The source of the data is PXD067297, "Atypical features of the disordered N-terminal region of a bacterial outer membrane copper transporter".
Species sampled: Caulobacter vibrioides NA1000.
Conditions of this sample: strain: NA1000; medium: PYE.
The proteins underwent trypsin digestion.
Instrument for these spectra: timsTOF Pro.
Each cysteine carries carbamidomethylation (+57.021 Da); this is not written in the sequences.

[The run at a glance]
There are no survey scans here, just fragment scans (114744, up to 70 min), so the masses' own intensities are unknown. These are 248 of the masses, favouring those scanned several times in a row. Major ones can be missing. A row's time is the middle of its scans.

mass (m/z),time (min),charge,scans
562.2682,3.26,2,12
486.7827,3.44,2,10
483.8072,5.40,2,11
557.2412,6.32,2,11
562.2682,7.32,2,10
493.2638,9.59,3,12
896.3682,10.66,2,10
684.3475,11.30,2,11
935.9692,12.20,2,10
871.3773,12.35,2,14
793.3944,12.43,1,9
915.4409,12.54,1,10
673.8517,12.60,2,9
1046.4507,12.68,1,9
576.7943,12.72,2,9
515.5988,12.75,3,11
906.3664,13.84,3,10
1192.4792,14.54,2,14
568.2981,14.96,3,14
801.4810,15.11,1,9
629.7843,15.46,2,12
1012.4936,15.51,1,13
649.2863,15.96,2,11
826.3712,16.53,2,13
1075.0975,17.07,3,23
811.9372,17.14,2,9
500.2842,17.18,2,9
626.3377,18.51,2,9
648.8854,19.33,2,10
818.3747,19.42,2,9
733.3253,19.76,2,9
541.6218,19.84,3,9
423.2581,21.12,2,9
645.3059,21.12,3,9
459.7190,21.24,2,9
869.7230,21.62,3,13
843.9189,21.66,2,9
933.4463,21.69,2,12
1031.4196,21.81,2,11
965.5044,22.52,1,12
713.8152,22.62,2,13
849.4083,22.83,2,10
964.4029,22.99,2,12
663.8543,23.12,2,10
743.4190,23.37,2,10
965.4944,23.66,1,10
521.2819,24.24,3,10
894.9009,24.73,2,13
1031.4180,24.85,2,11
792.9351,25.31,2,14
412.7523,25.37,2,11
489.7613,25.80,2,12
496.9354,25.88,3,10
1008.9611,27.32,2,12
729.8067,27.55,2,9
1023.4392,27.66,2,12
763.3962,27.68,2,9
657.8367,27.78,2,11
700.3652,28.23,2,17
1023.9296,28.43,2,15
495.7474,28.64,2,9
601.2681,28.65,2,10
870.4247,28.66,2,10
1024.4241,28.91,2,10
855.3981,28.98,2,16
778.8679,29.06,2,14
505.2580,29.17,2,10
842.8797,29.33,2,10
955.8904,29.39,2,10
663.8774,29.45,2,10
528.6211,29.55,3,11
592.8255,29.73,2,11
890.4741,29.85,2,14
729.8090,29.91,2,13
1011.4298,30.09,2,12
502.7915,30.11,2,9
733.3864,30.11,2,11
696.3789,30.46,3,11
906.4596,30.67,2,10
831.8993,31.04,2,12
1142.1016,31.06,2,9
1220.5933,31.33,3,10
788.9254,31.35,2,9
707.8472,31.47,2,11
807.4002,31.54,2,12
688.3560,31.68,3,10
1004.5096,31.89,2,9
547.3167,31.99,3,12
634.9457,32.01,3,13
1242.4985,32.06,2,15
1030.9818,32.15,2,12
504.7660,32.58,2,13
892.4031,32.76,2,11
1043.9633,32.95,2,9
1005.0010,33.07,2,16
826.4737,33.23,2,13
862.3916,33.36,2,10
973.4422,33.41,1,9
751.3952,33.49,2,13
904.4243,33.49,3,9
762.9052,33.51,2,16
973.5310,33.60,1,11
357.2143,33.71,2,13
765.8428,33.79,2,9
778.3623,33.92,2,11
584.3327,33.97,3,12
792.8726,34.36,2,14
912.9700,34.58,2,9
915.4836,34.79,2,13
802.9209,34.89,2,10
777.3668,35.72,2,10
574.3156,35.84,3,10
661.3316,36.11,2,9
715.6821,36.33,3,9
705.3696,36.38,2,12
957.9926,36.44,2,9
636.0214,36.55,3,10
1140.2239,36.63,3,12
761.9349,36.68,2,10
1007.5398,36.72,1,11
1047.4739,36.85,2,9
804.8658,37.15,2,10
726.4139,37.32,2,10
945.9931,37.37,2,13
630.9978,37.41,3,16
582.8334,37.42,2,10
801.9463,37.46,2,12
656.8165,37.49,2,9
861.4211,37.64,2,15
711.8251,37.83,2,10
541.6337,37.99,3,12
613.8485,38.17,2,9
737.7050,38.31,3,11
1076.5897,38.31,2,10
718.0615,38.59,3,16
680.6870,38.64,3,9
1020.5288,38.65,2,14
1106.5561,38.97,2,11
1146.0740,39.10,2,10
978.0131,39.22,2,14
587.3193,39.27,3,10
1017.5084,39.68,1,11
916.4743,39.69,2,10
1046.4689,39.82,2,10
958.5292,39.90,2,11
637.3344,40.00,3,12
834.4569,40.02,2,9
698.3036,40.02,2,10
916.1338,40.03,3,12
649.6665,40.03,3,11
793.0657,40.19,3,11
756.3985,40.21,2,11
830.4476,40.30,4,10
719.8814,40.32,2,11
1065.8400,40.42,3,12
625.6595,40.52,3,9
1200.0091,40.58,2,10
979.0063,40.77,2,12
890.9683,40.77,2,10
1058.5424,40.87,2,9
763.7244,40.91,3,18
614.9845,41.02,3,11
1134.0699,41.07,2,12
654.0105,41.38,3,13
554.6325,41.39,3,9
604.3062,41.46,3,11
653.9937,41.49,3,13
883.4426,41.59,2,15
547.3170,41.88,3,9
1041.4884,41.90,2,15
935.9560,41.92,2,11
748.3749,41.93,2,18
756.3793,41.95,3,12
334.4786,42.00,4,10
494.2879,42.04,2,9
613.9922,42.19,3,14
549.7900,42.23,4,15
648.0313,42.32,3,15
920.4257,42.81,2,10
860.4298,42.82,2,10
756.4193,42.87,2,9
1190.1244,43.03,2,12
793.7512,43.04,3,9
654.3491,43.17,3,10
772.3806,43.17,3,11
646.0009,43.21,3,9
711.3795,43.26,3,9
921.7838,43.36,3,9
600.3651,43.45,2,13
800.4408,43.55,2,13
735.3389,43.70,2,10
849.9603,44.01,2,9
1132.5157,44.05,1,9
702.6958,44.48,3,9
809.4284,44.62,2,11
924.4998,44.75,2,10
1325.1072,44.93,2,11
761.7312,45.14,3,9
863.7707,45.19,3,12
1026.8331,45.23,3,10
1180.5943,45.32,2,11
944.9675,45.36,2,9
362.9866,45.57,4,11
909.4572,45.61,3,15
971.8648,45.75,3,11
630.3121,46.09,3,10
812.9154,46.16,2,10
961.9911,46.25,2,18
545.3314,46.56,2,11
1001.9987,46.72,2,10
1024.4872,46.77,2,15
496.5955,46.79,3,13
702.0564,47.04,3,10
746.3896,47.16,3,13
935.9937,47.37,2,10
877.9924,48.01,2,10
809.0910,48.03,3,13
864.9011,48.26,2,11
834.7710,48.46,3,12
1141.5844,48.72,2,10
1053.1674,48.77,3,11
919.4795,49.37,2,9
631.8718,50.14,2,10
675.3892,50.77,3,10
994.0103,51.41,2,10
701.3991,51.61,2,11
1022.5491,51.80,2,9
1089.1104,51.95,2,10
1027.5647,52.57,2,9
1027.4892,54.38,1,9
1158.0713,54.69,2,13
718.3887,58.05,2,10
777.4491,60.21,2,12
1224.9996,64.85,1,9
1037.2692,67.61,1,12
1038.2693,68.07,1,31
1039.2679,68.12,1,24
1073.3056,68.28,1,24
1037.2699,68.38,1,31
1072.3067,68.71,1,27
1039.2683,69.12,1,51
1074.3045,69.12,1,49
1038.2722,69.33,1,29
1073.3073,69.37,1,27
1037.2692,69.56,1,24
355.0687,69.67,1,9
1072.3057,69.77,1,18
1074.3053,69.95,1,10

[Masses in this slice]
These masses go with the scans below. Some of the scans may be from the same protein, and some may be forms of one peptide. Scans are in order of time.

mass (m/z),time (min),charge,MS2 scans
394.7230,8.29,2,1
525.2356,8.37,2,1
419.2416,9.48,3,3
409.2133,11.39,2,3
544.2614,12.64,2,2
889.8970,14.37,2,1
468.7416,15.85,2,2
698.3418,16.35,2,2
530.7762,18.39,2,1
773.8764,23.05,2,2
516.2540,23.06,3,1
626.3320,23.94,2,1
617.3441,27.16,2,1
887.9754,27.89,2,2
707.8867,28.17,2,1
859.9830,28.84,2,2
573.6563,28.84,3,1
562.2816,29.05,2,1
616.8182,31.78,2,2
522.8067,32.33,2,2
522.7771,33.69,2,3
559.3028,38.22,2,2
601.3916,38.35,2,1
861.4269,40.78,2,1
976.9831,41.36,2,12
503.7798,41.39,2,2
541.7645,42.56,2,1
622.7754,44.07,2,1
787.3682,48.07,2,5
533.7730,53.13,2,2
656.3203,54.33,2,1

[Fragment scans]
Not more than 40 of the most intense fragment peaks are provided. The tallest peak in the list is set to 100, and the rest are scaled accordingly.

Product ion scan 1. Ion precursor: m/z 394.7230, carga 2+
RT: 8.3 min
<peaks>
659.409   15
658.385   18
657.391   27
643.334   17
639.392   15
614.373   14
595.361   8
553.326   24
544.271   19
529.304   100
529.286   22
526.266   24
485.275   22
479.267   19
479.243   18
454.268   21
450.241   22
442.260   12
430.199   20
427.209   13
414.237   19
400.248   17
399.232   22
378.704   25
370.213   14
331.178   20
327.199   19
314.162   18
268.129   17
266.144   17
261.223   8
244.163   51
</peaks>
Annotation: y2 = 244.163, y4 = 442.260, y5 = 529.304, y6 = 657.391, y3-H2O = 327.199, y6-H2O = 639.392, b4-NH3 = 427.209, internal-KSPT = 414.237
Top hit: MKSPTPK
ID confidence: 0.90
Protein: Bifunctional protein GlmU (glmU, B8GYT1)

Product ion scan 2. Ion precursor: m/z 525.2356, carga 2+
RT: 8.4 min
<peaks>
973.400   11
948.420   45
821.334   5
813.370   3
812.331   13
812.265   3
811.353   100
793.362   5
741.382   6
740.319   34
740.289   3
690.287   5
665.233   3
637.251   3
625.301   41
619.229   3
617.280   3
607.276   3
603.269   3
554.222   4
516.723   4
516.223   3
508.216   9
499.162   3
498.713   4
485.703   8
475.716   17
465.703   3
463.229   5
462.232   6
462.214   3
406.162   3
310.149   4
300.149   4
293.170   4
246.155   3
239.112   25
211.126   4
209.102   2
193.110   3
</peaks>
Annotation: y2 = 246.155, y4 = 462.232, y5 = 625.301, y6 = 740.319, y7 = 811.353, y8 = 948.420, b2 = 239.112, b3 = 310.149, y5-H2O = 607.276, y7-H2O = 793.362, y8-H2O(2+) = 465.703, parent-H2O(2+) = 516.223, parent-NH3(2+) = 516.723, internal-HA = 209.102
Top hit: THADYESAR
ID confidence: 0.99
Protein: Uncharacterized protein (CCNA_01801, A0A0H3CAC3)

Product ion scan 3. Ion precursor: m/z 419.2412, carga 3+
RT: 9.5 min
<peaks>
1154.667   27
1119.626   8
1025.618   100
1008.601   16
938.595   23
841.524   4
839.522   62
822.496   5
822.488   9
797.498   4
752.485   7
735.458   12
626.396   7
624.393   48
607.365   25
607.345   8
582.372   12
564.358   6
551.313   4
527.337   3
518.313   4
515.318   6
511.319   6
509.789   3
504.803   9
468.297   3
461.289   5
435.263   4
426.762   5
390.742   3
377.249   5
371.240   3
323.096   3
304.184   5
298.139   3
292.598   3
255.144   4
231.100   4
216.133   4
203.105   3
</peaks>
Annotation: y4 = 527.337, y5 = 624.393, y6 = 752.485, y7 = 839.522, y8 = 938.595, y9 = 1025.618, y10 = 1154.667, b2 = 231.100, y2-NH3 = 255.144, y5-NH3 = 607.365, y5-NH3(2+) = 304.184, y6-NH3 = 735.458, y7-NH3 = 822.496, y8-NH3(2+) = 461.289, y9-NH3 = 1008.601, y9-NH3(2+) = 504.803, a2 = 203.105, internal-SK = 216.133
Top hit: TESVSKPVRPR
ID confidence: 0.99
Protein: Bifunctional protein GlmU (glmU, B8GYT1)

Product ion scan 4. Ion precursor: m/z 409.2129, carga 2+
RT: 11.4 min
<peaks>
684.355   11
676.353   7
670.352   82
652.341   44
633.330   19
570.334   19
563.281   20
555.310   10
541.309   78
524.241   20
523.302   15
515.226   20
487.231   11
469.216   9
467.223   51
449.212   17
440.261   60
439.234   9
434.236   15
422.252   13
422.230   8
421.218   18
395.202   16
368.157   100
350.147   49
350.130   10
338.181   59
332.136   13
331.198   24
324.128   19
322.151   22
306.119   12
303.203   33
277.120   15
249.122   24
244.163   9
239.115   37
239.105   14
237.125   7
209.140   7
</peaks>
Annotation: y3 = 303.203, y4 = 440.261, y5 = 541.309, y6 = 670.352, b2 = 277.120, b4 = 515.226, y4-H2O = 422.252, y5-H2O = 523.302, y6-H2O = 652.341, a2 = 249.122, a4 = 487.231, internal-THV = 338.181, internal-ETH-H2O = 350.147, internal-ETH = 368.157, internal-THVG = 395.202, internal-ETHV = 467.223
Top hit: FETHVGK
ID confidence: 0.98
Protein: Bifunctional protein GlmU (glmU, B8GYT1)

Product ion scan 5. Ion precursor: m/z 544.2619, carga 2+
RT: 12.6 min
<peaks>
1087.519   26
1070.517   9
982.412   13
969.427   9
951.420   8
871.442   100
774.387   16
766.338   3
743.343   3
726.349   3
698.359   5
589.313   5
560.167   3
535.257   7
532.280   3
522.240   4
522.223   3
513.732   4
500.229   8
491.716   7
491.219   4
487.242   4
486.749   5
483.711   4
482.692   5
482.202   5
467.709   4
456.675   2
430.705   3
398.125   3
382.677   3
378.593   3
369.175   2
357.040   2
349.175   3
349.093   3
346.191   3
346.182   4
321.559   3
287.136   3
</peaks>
Annotation: y4 = 532.280, y5 = 589.313, y7 = 774.387, y8 = 871.442, y9(2+) = 486.749, parent-H2O(2+) = 535.257, parent = 1087.519
Top hit: DTPGQGFTHK
ID confidence: 0.99
Protein: Fumarylacetoacetate hydrolase family protein (xylX, A0A0H3C4T2)

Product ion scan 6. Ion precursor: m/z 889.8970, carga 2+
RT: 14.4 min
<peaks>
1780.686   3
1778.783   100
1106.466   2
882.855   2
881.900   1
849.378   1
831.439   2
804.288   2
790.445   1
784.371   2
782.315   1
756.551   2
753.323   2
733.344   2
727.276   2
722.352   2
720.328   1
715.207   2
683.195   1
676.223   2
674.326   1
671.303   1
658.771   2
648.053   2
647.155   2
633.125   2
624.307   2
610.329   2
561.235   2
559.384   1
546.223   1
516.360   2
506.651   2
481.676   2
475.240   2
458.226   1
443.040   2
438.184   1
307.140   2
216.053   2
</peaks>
Annotation: y2 = 307.140, y4 = 475.240, b6 = 720.328, b7 = 849.378, b9 = 1106.466, parent = 1778.783
Top hit: VYDREGEPCPTPACK
ID confidence: 0.90
Protein: Formamidopyrimidine-DNA glycosylase (mutM, B8GVY4)

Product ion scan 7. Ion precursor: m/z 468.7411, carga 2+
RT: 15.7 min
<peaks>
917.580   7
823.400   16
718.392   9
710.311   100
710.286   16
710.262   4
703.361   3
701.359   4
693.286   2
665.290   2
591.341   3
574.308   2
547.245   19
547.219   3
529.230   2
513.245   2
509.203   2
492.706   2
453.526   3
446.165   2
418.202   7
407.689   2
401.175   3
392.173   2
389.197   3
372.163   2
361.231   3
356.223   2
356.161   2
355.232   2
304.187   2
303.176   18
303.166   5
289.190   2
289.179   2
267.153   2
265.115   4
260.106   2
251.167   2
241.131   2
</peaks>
Annotation: y2 = 303.176, y3 = 418.202, y4 = 547.245, y5 = 710.311, y6 = 823.400, y3-NH3 = 401.175, y4-H2O = 529.230, y5-NH3 = 693.286
Top hit: IIYEDQR
ID confidence: 0.99
Protein: Uncharacterized protein (CCNA_01480, A0A0H3C815)

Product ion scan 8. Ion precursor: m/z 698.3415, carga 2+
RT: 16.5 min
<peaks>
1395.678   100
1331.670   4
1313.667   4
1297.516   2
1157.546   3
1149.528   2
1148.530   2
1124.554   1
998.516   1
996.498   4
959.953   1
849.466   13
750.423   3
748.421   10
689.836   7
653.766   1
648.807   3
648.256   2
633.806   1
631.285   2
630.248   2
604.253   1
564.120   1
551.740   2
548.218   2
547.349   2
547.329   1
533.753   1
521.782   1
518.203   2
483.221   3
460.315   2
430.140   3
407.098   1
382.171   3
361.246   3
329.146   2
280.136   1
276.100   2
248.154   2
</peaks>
Annotation: y3 = 361.246, y4 = 460.315, y5 = 547.349, y8 = 748.421, y9 = 849.466, y10 = 996.498, y12 = 1124.554, y14(2+) = 648.807, b4 = 329.146, b7 = 648.256, b13 = 1148.530, b5-H2O = 382.171, b6-CH4SO = 483.221, b7-H2O = 630.248, parent-NH3(2+) = 689.836, parent = 1395.678, internal-GAM(ox) = 276.100, b13 M+1 = 1149.528
Top hit: VGDGAM(ox)TGSGSVITK
ID confidence: 0.99
Protein: Bifunctional protein GlmU (glmU, B8GYT1)

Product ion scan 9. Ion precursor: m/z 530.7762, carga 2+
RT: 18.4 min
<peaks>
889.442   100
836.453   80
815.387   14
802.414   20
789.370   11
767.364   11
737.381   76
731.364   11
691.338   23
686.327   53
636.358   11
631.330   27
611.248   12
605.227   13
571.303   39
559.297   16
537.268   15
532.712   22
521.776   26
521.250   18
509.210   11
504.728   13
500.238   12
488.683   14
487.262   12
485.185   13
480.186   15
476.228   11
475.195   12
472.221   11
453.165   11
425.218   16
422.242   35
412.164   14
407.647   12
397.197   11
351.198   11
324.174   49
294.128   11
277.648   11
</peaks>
Annotation: y3 = 351.198, y4 = 422.242, y5 = 537.268, y7 = 737.381, y8 = 836.453, y9(2+) = 487.262, b4 = 425.218, b8 = 767.364, parent-H2O(2+) = 521.776
Top hit: SHVTVDAGFK
ID confidence: 0.99
Protein: Alanine racemase (CCNA_03204, A0A0H3CCM6)

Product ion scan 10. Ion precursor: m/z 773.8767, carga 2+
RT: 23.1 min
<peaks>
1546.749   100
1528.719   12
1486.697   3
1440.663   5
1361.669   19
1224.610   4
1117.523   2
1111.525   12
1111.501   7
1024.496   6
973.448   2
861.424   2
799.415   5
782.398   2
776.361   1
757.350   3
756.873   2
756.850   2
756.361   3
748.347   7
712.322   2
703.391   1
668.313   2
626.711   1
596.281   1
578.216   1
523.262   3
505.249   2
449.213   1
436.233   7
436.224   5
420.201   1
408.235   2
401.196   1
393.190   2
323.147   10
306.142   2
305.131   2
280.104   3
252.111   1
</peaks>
Annotation: y8 = 748.347, y9 = 861.424, y10 = 1024.496, y11 = 1111.525, y12 = 1224.610, y13 = 1361.669, b3 = 323.147, b4 = 436.233, b5 = 523.262, b7 = 799.415, b5-H2O = 505.249, b6-H2O = 668.313, b8-NH3(2+) = 420.201, a4 = 408.235, parent = 1546.749
Top hit: ANHLSYLGDGSVGEK
ID confidence: 0.90
Protein: Bifunctional protein GlmU (glmU, B8GYT1)

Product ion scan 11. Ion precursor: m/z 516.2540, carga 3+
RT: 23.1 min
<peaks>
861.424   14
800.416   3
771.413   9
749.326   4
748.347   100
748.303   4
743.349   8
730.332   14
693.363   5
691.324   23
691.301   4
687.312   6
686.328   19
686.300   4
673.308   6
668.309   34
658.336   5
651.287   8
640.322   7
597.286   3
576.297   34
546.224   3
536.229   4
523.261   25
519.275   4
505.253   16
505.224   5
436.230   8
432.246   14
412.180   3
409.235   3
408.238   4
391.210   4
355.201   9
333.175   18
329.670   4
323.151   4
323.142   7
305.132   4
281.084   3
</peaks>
Same neutral mass as scan 10, at another charge and at about the same time. Shared peaks include scan 10's b3, b4, b5, y8 and y9.
Annotation: y3 = 333.175, y4 = 432.246, y5 = 519.275, y6 = 576.297, y7 = 691.324, y8 = 748.347, y9 = 861.424, b3 = 323.142, b4 = 436.230, b5 = 523.261, b6 = 686.328, y7-H2O = 673.308, y8-H2O = 730.332, b3-H2O = 305.132, b5-H2O = 505.253, b6-H2O = 668.309, b7-H2O(2+) = 391.210
Top hit: ANHLSYLGDGSVGEK
ID confidence: 0.99
Protein: Bifunctional protein GlmU (glmU, B8GYT1)

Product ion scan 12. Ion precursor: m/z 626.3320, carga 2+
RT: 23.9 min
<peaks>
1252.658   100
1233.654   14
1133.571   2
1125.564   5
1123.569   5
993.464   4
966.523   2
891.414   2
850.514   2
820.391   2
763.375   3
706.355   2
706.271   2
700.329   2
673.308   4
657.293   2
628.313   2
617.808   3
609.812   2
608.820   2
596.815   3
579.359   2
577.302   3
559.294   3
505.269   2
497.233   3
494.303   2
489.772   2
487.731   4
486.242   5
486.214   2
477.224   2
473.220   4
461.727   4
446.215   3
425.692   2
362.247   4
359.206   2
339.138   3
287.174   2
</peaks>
Annotation: y5 = 579.359, y11 = 1123.569, b3 = 287.174, b7 = 673.308, b8 = 820.391, b9 = 891.414, b9(2+) = 446.215, b10-H2O(2+) = 487.731
Top hit: KSADEAAFATLK
ID confidence: 0.90
Protein: Alanine racemase (CCNA_03204, A0A0H3CCM6)

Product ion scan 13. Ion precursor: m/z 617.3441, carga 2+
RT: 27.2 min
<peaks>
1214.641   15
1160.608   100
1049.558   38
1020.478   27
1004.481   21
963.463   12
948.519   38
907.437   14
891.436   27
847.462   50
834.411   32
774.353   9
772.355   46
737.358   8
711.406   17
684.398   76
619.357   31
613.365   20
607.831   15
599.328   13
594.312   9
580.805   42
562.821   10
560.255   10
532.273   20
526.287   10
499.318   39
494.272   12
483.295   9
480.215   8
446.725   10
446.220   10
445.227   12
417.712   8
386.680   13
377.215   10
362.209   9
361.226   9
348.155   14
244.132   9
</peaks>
Annotation: y5 = 499.318, y6 = 613.365, y7 = 684.398, y8 = 847.462, y9 = 948.519, y10 = 1049.558, b5-H2O = 532.273
Top hit: AITTYANPALAK
ID confidence: 0.99
Protein: Transporter, major facilitator superfamily (CCNA_01031, A0A0H3C6B2)

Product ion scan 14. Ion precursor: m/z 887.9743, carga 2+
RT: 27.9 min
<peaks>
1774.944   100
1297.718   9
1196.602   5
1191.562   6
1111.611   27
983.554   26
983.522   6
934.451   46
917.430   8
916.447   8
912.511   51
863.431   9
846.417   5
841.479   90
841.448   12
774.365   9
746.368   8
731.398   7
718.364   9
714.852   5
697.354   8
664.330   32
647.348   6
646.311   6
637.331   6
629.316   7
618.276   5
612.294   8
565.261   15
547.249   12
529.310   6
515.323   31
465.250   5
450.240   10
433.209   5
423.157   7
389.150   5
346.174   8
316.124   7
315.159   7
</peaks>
Annotation: y5 = 515.323, y9 = 841.479, y10 = 912.511, y11 = 983.554, y12 = 1111.611, y14 = 1297.718, b6 = 565.261, b7 = 664.330, b9 = 863.431, b10 = 934.451, b6-H2O = 547.249, b7-H2O = 646.311, b8-H2O = 774.365, b10-H2O = 916.447, b10-NH3 = 917.430, parent = 1774.944
Top hit: AGVSYSVQAAPAGTPTAVK
ID confidence: 0.90
Protein: Transporter, major facilitator superfamily (CCNA_01031, A0A0H3C6B2)

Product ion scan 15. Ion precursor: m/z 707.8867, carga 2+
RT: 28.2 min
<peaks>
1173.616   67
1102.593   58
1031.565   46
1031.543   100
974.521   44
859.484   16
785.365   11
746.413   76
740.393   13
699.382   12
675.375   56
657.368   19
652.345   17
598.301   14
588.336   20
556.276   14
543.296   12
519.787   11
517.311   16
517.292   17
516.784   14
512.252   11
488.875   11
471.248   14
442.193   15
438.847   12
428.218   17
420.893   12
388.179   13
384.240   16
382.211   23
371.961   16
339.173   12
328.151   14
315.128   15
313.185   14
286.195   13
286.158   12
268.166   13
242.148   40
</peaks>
Annotation: y4 = 517.311, y5 = 588.336, y6 = 675.375, y7 = 746.413, y8 = 859.484, y9 = 974.521, y10 = 1031.543, y11 = 1102.593, y12 = 1173.616, b3 = 242.148, b4 = 313.185, b7 = 556.276, b9 = 740.393, y6-H2O = 657.368, internal-AAGD = 315.128, internal-SAQT = 388.179
Top hit: AAVAAGDLASAQTIR
ID confidence: 0.99
Protein: Uncharacterized protein (CCNA_03102, A0A0H3CCD8)

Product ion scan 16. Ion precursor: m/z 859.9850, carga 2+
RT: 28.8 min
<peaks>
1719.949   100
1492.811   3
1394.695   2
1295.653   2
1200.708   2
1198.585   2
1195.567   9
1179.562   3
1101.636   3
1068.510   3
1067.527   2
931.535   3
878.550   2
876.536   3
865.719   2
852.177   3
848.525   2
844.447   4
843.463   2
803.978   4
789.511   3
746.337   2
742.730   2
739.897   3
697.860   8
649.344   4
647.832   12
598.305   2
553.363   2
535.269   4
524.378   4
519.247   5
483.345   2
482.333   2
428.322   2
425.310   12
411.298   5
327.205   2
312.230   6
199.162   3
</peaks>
Annotation: y5 = 519.247, y10 = 1067.527, y12 = 1195.567, y12(2+) = 598.305, y13(2+) = 647.832, y15 = 1492.811, b4 = 425.310, b5 = 524.378, b8 = 789.511, b9 = 876.536, b11 = 1101.636, b12 = 1200.708, internal-IVV = 312.230, internal-VVGA = 327.205, internal-IVVV = 411.298
Top hit: IIVVVGAHSPQVGESAR
ID confidence: 0.99
Protein: Bifunctional protein GlmU (glmU, B8GYT1)

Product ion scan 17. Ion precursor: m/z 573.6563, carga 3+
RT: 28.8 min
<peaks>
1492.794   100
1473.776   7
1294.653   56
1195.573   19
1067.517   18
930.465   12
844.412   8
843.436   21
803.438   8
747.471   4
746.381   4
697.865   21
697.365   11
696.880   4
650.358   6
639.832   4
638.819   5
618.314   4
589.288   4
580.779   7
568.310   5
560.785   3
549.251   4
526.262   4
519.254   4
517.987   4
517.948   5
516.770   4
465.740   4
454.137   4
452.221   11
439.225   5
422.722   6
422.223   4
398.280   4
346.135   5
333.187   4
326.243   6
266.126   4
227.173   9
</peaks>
The same neutral mass as scan 16, at another charge and at about the same time. The peaks in common include that scan's y5, y10, y12 and y15.
Annotation: y3 = 333.187, y5 = 519.254, y6 = 618.314, y7 = 746.381, y8 = 843.436, y8(2+) = 422.223, y9 = 930.465, y9(2+) = 465.740, y10 = 1067.517, y12 = 1195.573, y13 = 1294.653, y14(2+) = 697.365, y15 = 1492.794, y16(2+) = 803.438, b2 = 227.173, b3 = 326.243, y11-H2O(2+) = 560.785, y12-H2O(2+) = 589.288, y13-H2O(2+) = 638.819, internal-GAH = 266.126
Top hit: IIVVVGAHSPQVGESAR
ID confidence: 0.99
Protein: Bifunctional protein GlmU (glmU, B8GYT1)

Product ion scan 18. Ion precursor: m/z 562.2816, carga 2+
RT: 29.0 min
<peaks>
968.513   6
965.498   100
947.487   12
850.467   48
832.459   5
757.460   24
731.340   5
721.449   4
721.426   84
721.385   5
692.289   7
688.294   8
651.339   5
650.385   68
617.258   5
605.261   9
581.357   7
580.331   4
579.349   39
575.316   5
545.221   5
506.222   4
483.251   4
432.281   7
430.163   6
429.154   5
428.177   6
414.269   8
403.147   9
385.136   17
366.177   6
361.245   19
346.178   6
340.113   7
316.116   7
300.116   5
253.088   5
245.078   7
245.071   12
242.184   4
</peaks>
Compared with scan 12, this peptide measures about 128.10 Da lighter. Shared peaks include that scan's y5. Shifted by that mass: scan 12's b7 to 545.221 (b6 here), b8 to 692.289 (b7 here).
Annotation: y3 = 361.245, y4 = 432.281, y5 = 579.349, y6 = 650.385, y7 = 721.426, y8 = 850.467, y9 = 965.498, y9(2+) = 483.251, b4 = 403.147, b6 = 545.221, b7 = 692.289, y2-H2O = 242.184, y4-H2O = 414.269, y8-H2O = 832.459, y9-H2O = 947.487, b4-H2O = 385.136, internal-DE = 245.078, internal-ADE = 316.116
Top hit: SADEAAFATLK
ID confidence: 0.99
Protein: Alanine racemase (CCNA_03204, A0A0H3CCM6)

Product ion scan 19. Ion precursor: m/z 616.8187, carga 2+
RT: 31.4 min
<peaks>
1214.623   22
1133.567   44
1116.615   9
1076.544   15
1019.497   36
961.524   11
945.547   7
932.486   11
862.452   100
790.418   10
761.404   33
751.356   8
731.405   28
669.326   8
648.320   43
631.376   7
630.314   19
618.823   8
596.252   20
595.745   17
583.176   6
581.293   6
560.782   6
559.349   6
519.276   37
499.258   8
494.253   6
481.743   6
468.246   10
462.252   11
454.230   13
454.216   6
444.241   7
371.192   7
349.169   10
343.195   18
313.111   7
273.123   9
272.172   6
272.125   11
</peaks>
Annotation: y3 = 349.169, y4 = 462.252, y5 = 519.276, y6 = 648.320, y7 = 761.404, y8 = 862.452, y9 = 961.524, y10 = 1076.544, y11 = 1133.567, b3 = 272.125, b4 = 371.192, y4-H2O = 444.241, y6-H2O = 630.314, b5-H2O = 454.230, a4 = 343.195
Top hit: VGDVTLEGLDSK
ID confidence: 0.99
Protein: Transporter, major facilitator superfamily (CCNA_01031, A0A0H3C6B2)

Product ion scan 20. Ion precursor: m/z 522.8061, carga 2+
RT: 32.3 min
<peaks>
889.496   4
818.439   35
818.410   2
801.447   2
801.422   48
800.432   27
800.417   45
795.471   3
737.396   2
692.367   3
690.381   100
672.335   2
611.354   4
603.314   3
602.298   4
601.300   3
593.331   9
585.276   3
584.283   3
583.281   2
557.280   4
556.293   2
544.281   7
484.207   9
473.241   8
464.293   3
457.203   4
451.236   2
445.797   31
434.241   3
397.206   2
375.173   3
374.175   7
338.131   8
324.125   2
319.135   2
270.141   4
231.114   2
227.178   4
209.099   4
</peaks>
Annotation: y4 = 464.293, y5 = 593.331, y6 = 690.381, y7 = 818.439, b2 = 227.178, y7-H2O = 800.432, y7-NH3 = 801.422, internal-PEF = 374.175, internal-PEFV = 473.241, internal-PEFVA = 544.281
Top hit: LIQPEFVAK
ID confidence: 0.99
Protein: tRNA (guanine-N(7)-)-methyltransferase (trmB, B8GX04)

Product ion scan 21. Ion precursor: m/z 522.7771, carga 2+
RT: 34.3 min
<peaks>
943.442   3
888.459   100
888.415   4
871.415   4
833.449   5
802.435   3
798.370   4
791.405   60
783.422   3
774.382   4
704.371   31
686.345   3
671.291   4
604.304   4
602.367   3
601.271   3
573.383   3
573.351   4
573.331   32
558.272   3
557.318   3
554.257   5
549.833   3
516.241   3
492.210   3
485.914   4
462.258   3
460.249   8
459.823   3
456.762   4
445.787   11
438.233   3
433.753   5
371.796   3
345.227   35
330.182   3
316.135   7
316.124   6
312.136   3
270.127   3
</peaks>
Annotation: y3 = 345.227, y4 = 460.249, y5 = 573.331, y6 = 704.371, y7 = 791.405, y8 = 888.459, y7-NH3 = 774.382
Top hit: GVPSMIDGIR
ID confidence: 0.99
Protein: Uncharacterized protein (CCNA_01801, A0A0H3CAC3)

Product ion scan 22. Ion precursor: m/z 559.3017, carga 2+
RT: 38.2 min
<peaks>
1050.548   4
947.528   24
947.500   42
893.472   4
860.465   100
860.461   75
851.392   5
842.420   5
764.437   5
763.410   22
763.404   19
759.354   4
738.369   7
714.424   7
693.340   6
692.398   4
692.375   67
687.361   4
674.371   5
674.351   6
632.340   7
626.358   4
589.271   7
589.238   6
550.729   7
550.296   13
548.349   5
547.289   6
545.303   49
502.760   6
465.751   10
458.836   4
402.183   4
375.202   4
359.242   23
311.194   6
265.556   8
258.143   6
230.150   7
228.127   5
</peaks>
Annotation: y3 = 359.242, y5 = 545.303, y6 = 692.375, y7 = 763.410, y8 = 860.461, y9 = 947.500, b3 = 258.143, b8 = 759.354, y6-H2O = 674.371, a3 = 230.150, parent-H2O(2+) = 550.296
Top hit: GLSPAFADLAR
ID confidence: 0.99
Protein: Uncharacterized protein (CCNA_03102, A0A0H3CCD8)

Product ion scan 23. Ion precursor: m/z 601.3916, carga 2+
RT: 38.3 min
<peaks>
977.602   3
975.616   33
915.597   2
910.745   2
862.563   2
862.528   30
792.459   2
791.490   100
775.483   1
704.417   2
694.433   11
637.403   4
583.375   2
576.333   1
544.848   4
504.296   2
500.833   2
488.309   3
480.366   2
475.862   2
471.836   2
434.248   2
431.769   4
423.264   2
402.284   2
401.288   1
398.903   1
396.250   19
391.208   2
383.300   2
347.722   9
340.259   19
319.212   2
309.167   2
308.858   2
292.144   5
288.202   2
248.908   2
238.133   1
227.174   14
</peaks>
Annotation: y2 = 288.202, y3 = 401.288, y5 = 637.403, y5(2+) = 319.212, y6 = 694.433, y6(2+) = 347.722, y7 = 791.490, y7(2+) = 396.250, y8 = 862.528, y8(2+) = 431.769, y9 = 975.616, y9(2+) = 488.309, y10(2+) = 544.848, b2 = 227.174, b3 = 340.259, internal-PGHV = 391.208, internal-PGHVL = 504.296
Top hit: LILAPGHVLLR
ID confidence: 0.99
Protein: Bifunctional protein GlmU (glmU, B8GYT1)

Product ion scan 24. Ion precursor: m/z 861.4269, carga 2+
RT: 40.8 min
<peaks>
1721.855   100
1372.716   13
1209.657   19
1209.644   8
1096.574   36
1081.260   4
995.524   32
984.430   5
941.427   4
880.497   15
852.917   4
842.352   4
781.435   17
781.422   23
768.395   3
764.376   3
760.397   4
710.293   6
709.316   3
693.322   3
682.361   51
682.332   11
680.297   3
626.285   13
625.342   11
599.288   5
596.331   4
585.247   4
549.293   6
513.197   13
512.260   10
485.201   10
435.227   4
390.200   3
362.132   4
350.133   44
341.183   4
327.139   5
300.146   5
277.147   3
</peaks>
Annotation: y4 = 512.260, y5 = 625.342, y6 = 682.361, y7 = 781.435, y8 = 880.497, y9 = 995.524, y10 = 1096.574, y11 = 1209.657, y12 = 1372.716, y13(2+) = 768.395, b3 = 350.133, b4 = 513.197, b5 = 626.285, b7 = 842.352, b8 = 941.427, y11-H2O(2+) = 596.331, b6-H2O = 709.316, a4 = 485.201, parent-NH3(2+) = 852.917, parent = 1721.855
Top hit: GEYYLTDVVGLAHER
ID confidence: 0.99
Protein: Bifunctional protein GlmU (glmU, B8GYT1)

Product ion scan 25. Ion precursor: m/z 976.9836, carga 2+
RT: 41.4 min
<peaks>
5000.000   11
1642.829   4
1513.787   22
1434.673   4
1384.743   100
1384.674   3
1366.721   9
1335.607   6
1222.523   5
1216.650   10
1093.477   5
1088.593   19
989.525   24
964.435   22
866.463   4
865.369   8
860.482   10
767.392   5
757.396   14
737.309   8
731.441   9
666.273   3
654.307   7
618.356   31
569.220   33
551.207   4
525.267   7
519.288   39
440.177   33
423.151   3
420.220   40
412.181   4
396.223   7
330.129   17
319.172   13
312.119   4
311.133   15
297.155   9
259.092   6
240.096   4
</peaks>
Annotation: no assignments
Top hit: unassigned

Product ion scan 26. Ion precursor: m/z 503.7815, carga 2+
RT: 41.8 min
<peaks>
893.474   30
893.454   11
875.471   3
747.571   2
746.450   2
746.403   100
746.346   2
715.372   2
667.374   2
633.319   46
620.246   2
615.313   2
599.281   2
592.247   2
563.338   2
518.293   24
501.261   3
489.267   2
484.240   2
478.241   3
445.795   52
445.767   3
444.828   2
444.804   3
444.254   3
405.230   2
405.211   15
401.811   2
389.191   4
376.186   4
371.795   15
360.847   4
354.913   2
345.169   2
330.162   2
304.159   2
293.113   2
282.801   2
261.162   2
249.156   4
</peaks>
Annotation: y2 = 304.159, y3 = 405.211, y4 = 518.293, y5 = 633.319, y6 = 746.403, y7 = 893.474, b2 = 261.162, b4 = 489.267, y4-NH3 = 501.261, y5-H2O = 615.313, y7-H2O = 875.471, internal-FLD = 376.186
Top hit: LFLDLTER
ID confidence: 0.99
Protein: Uncharacterized protein (CCNA_01480, A0A0H3C815)

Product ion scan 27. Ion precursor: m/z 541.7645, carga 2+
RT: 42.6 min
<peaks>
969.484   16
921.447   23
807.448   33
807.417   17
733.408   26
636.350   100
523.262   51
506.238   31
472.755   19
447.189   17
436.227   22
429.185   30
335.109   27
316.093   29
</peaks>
Annotation: y5 = 636.350, b4 = 447.189, b3-H2O = 316.093, b4-H2O = 429.185
Top hit: ADM(ox)LDAFRK
ID confidence: 0.60
Protein: Lrp/AsnC family transcriptional regulator (CA606_17600, A0A290MPT0), if the peptide is right

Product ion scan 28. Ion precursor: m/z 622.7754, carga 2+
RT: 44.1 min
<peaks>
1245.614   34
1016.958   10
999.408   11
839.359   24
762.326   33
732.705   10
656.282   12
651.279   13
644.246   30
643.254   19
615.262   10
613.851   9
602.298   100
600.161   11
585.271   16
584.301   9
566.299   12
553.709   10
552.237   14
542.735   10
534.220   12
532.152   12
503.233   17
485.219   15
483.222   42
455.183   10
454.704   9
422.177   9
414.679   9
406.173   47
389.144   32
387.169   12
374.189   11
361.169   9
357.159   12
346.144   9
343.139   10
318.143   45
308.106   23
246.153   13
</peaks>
Annotation: y3 = 406.173, y5 = 602.298, y6 = 762.326, b4 = 483.222, b5 = 643.254, b7 = 839.359, b8 = 999.408, y3-NH3 = 389.144, y5-NH3 = 585.271, b3-H2O = 318.143, a5 = 615.262, internal-FC = 308.106, internal-CPV = 357.159, internal-PVCQ = 485.219
Top hit: STFFCPVCQV
ID confidence: 0.90
Protein: Formamidopyrimidine-DNA glycosylase (mutM, B8GVY4)

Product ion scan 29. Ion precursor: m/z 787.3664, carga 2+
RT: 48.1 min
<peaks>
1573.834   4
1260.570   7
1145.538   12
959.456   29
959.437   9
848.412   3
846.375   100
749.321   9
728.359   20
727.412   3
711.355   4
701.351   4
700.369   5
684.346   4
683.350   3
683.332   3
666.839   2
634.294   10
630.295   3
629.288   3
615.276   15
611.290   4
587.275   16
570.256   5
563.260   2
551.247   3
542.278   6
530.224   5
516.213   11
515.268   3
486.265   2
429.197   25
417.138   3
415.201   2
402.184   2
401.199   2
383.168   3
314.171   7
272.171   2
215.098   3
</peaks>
Annotation: y4 = 563.260, y5 = 634.294, y6 = 749.321, y7 = 846.375, y8 = 959.456, y9 = 1145.538, y10 = 1260.570, b3 = 314.171, b4 = 429.197, b5 = 615.276, b6 = 728.359, a4 = 401.199, a6 = 700.369
Top hit: DVVDWLPDACLDR
ID confidence: 0.99
Protein: tRNA (guanine-N(7)-)-methyltransferase (trmB, B8GX04)

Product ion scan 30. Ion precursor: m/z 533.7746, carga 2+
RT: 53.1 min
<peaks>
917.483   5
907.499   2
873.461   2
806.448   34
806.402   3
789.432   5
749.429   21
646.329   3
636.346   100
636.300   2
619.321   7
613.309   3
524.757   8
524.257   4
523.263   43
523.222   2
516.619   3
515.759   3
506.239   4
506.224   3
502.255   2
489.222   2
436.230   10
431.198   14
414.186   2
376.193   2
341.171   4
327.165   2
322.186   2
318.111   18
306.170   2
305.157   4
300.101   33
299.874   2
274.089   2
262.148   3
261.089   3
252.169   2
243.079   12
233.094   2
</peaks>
Annotation: y5 = 636.346, y6 = 749.429, b3 = 318.111, b4 = 431.198, y5-NH3 = 619.321, b3-H2O = 300.101, parent-H2O(2+) = 524.757
Top hit: ADMLDAFRK
ID confidence: 0.45
Protein: Lrp/AsnC family transcriptional regulator (CA606_17600, A0A290MPT0), if the peptide is right

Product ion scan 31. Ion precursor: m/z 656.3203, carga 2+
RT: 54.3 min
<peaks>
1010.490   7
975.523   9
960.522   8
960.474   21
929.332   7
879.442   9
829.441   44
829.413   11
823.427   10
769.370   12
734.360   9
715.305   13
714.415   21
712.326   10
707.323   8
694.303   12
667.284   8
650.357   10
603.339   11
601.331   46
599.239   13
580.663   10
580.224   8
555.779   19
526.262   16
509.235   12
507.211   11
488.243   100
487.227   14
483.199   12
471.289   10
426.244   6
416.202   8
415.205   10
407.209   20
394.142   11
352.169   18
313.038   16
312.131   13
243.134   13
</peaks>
Annotation: y4 = 488.243, y5 = 601.331, y6 = 714.415, y7 = 829.441, y8 = 960.474, b3 = 352.169, b4 = 483.199, b5-H2O = 580.224, internal-FMD = 394.142
Top hit: FGFMDLIPTDR
ID confidence: 0.99
Protein: Formamidopyrimidine-DNA glycosylase (mutM, B8GVY4)

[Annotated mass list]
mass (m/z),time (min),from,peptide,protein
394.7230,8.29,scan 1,MKSPTPK,glmU
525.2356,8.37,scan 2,THADYESAR,Uncharacterized protein (A0A0H3CAC3)
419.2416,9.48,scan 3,TESVSKPVRPR,glmU
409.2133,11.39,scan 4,FETHVGK,glmU
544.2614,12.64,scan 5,DTPGQGFTHK,xylX
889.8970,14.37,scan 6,VYDREGEPCPTPACK,mutM
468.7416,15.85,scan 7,IIYEDQR,Uncharacterized protein (A0A0H3C815)
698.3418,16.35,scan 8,VGDGAM(ox)TGSGSVITK,glmU
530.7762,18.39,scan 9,SHVTVDAGFK,Alanine racemase (A0A0H3CCM6)
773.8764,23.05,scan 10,ANHLSYLGDGSVGEK,glmU
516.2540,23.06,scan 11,ANHLSYLGDGSVGEK,glmU
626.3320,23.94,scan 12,KSADEAAFATLK,Alanine racemase (A0A0H3CCM6)
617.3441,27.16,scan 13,AITTYANPALAK,"Transporter, major facilitator superfamily (A0A0H3C6B2)"
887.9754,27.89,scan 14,AGVSYSVQAAPAGTPTAVK,"Transporter, major facilitator superfamily (A0A0H3C6B2)"
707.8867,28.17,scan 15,AAVAAGDLASAQTIR,Uncharacterized protein (A0A0H3CCD8)
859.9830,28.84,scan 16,IIVVVGAHSPQVGESAR,glmU
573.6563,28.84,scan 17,IIVVVGAHSPQVGESAR,glmU
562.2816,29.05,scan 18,SADEAAFATLK,Alanine racemase (A0A0H3CCM6)
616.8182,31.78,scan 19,VGDVTLEGLDSK,"Transporter, major facilitator superfamily (A0A0H3C6B2)"
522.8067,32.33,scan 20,LIQPEFVAK,trmB
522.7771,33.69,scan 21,GVPSMIDGIR,Uncharacterized protein (A0A0H3CAC3)
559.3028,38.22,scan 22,GLSPAFADLAR,Uncharacterized protein (A0A0H3CCD8)
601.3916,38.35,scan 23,LILAPGHVLLR,glmU
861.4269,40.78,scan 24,GEYYLTDVVGLAHER,glmU
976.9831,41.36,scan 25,unlabelled,-
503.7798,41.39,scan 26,LFLDLTER,Uncharacterized protein (A0A0H3C815)
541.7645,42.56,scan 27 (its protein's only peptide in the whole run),ADM(ox)LDAFRK (uncertain),"Lrp/AsnC family transcriptional regulator (A0A290MPT0), if the peptide is right (rests on one peptide)"
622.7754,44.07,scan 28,STFFCPVCQV,mutM
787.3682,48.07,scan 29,DVVDWLPDACLDR,trmB
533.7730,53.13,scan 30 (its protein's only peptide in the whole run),ADMLDAFRK (only a guess),"Lrp/AsnC family transcriptional regulator (A0A290MPT0), if the peptide is right (rests on one peptide)"
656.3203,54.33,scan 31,FGFMDLIPTDR,mutM

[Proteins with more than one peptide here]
- Scans 1, 3, 4, 8, 10, 11, 16, 17, 23 and 24: 8 peptides of Bifunctional protein GlmU (glmU, B8GYT1). These scans cover residues 2-12, 25-31, 57-73, 152-162, 205-219, 354-368, 386-392 and 408-422 of its 462 residues.
- Scans 2 and 21: 2 peptides of Uncharacterized protein (CCNA_01801, A0A0H3CAC3). These scans cover residues 11-20 and 135-143 of its 150 residues.
- Scans 6, 28 and 31: 3 peptides of Formamidopyrimidine-DNA glycosylase (mutM, B8GVY4). These scans cover residues 125-135, 252-266 and 278-287 of its 287 residues.
- Scans 7 and 26: 2 peptides of Uncharacterized protein (CCNA_01480, A0A0H3C815). These scans cover residues 34-41 and 97-103 of its 135 residues.
- Scans 9, 12 and 18: 3 peptides of Alanine racemase (CCNA_03204, A0A0H3CCM6). These scans cover residues 191-202 and 280-289 of its 402 residues.
- Scans 13, 14 and 19: 3 peptides of Transporter, major facilitator superfamily (CCNA_01031, A0A0H3C6B2). These scans cover residues 330-341 and 383-413 of its 550 residues.
- Scans 15 and 22: 2 peptides of Uncharacterized protein (CCNA_03102, A0A0H3CCD8). These scans cover residues 80-90 and 325-339 of its 494 residues.
- Scans 20 and 29: 2 peptides of tRNA (guanine-N(7)-)-methyltransferase (trmB, B8GX04). These scans cover residues 114-126 and 145-153 of its 226 residues.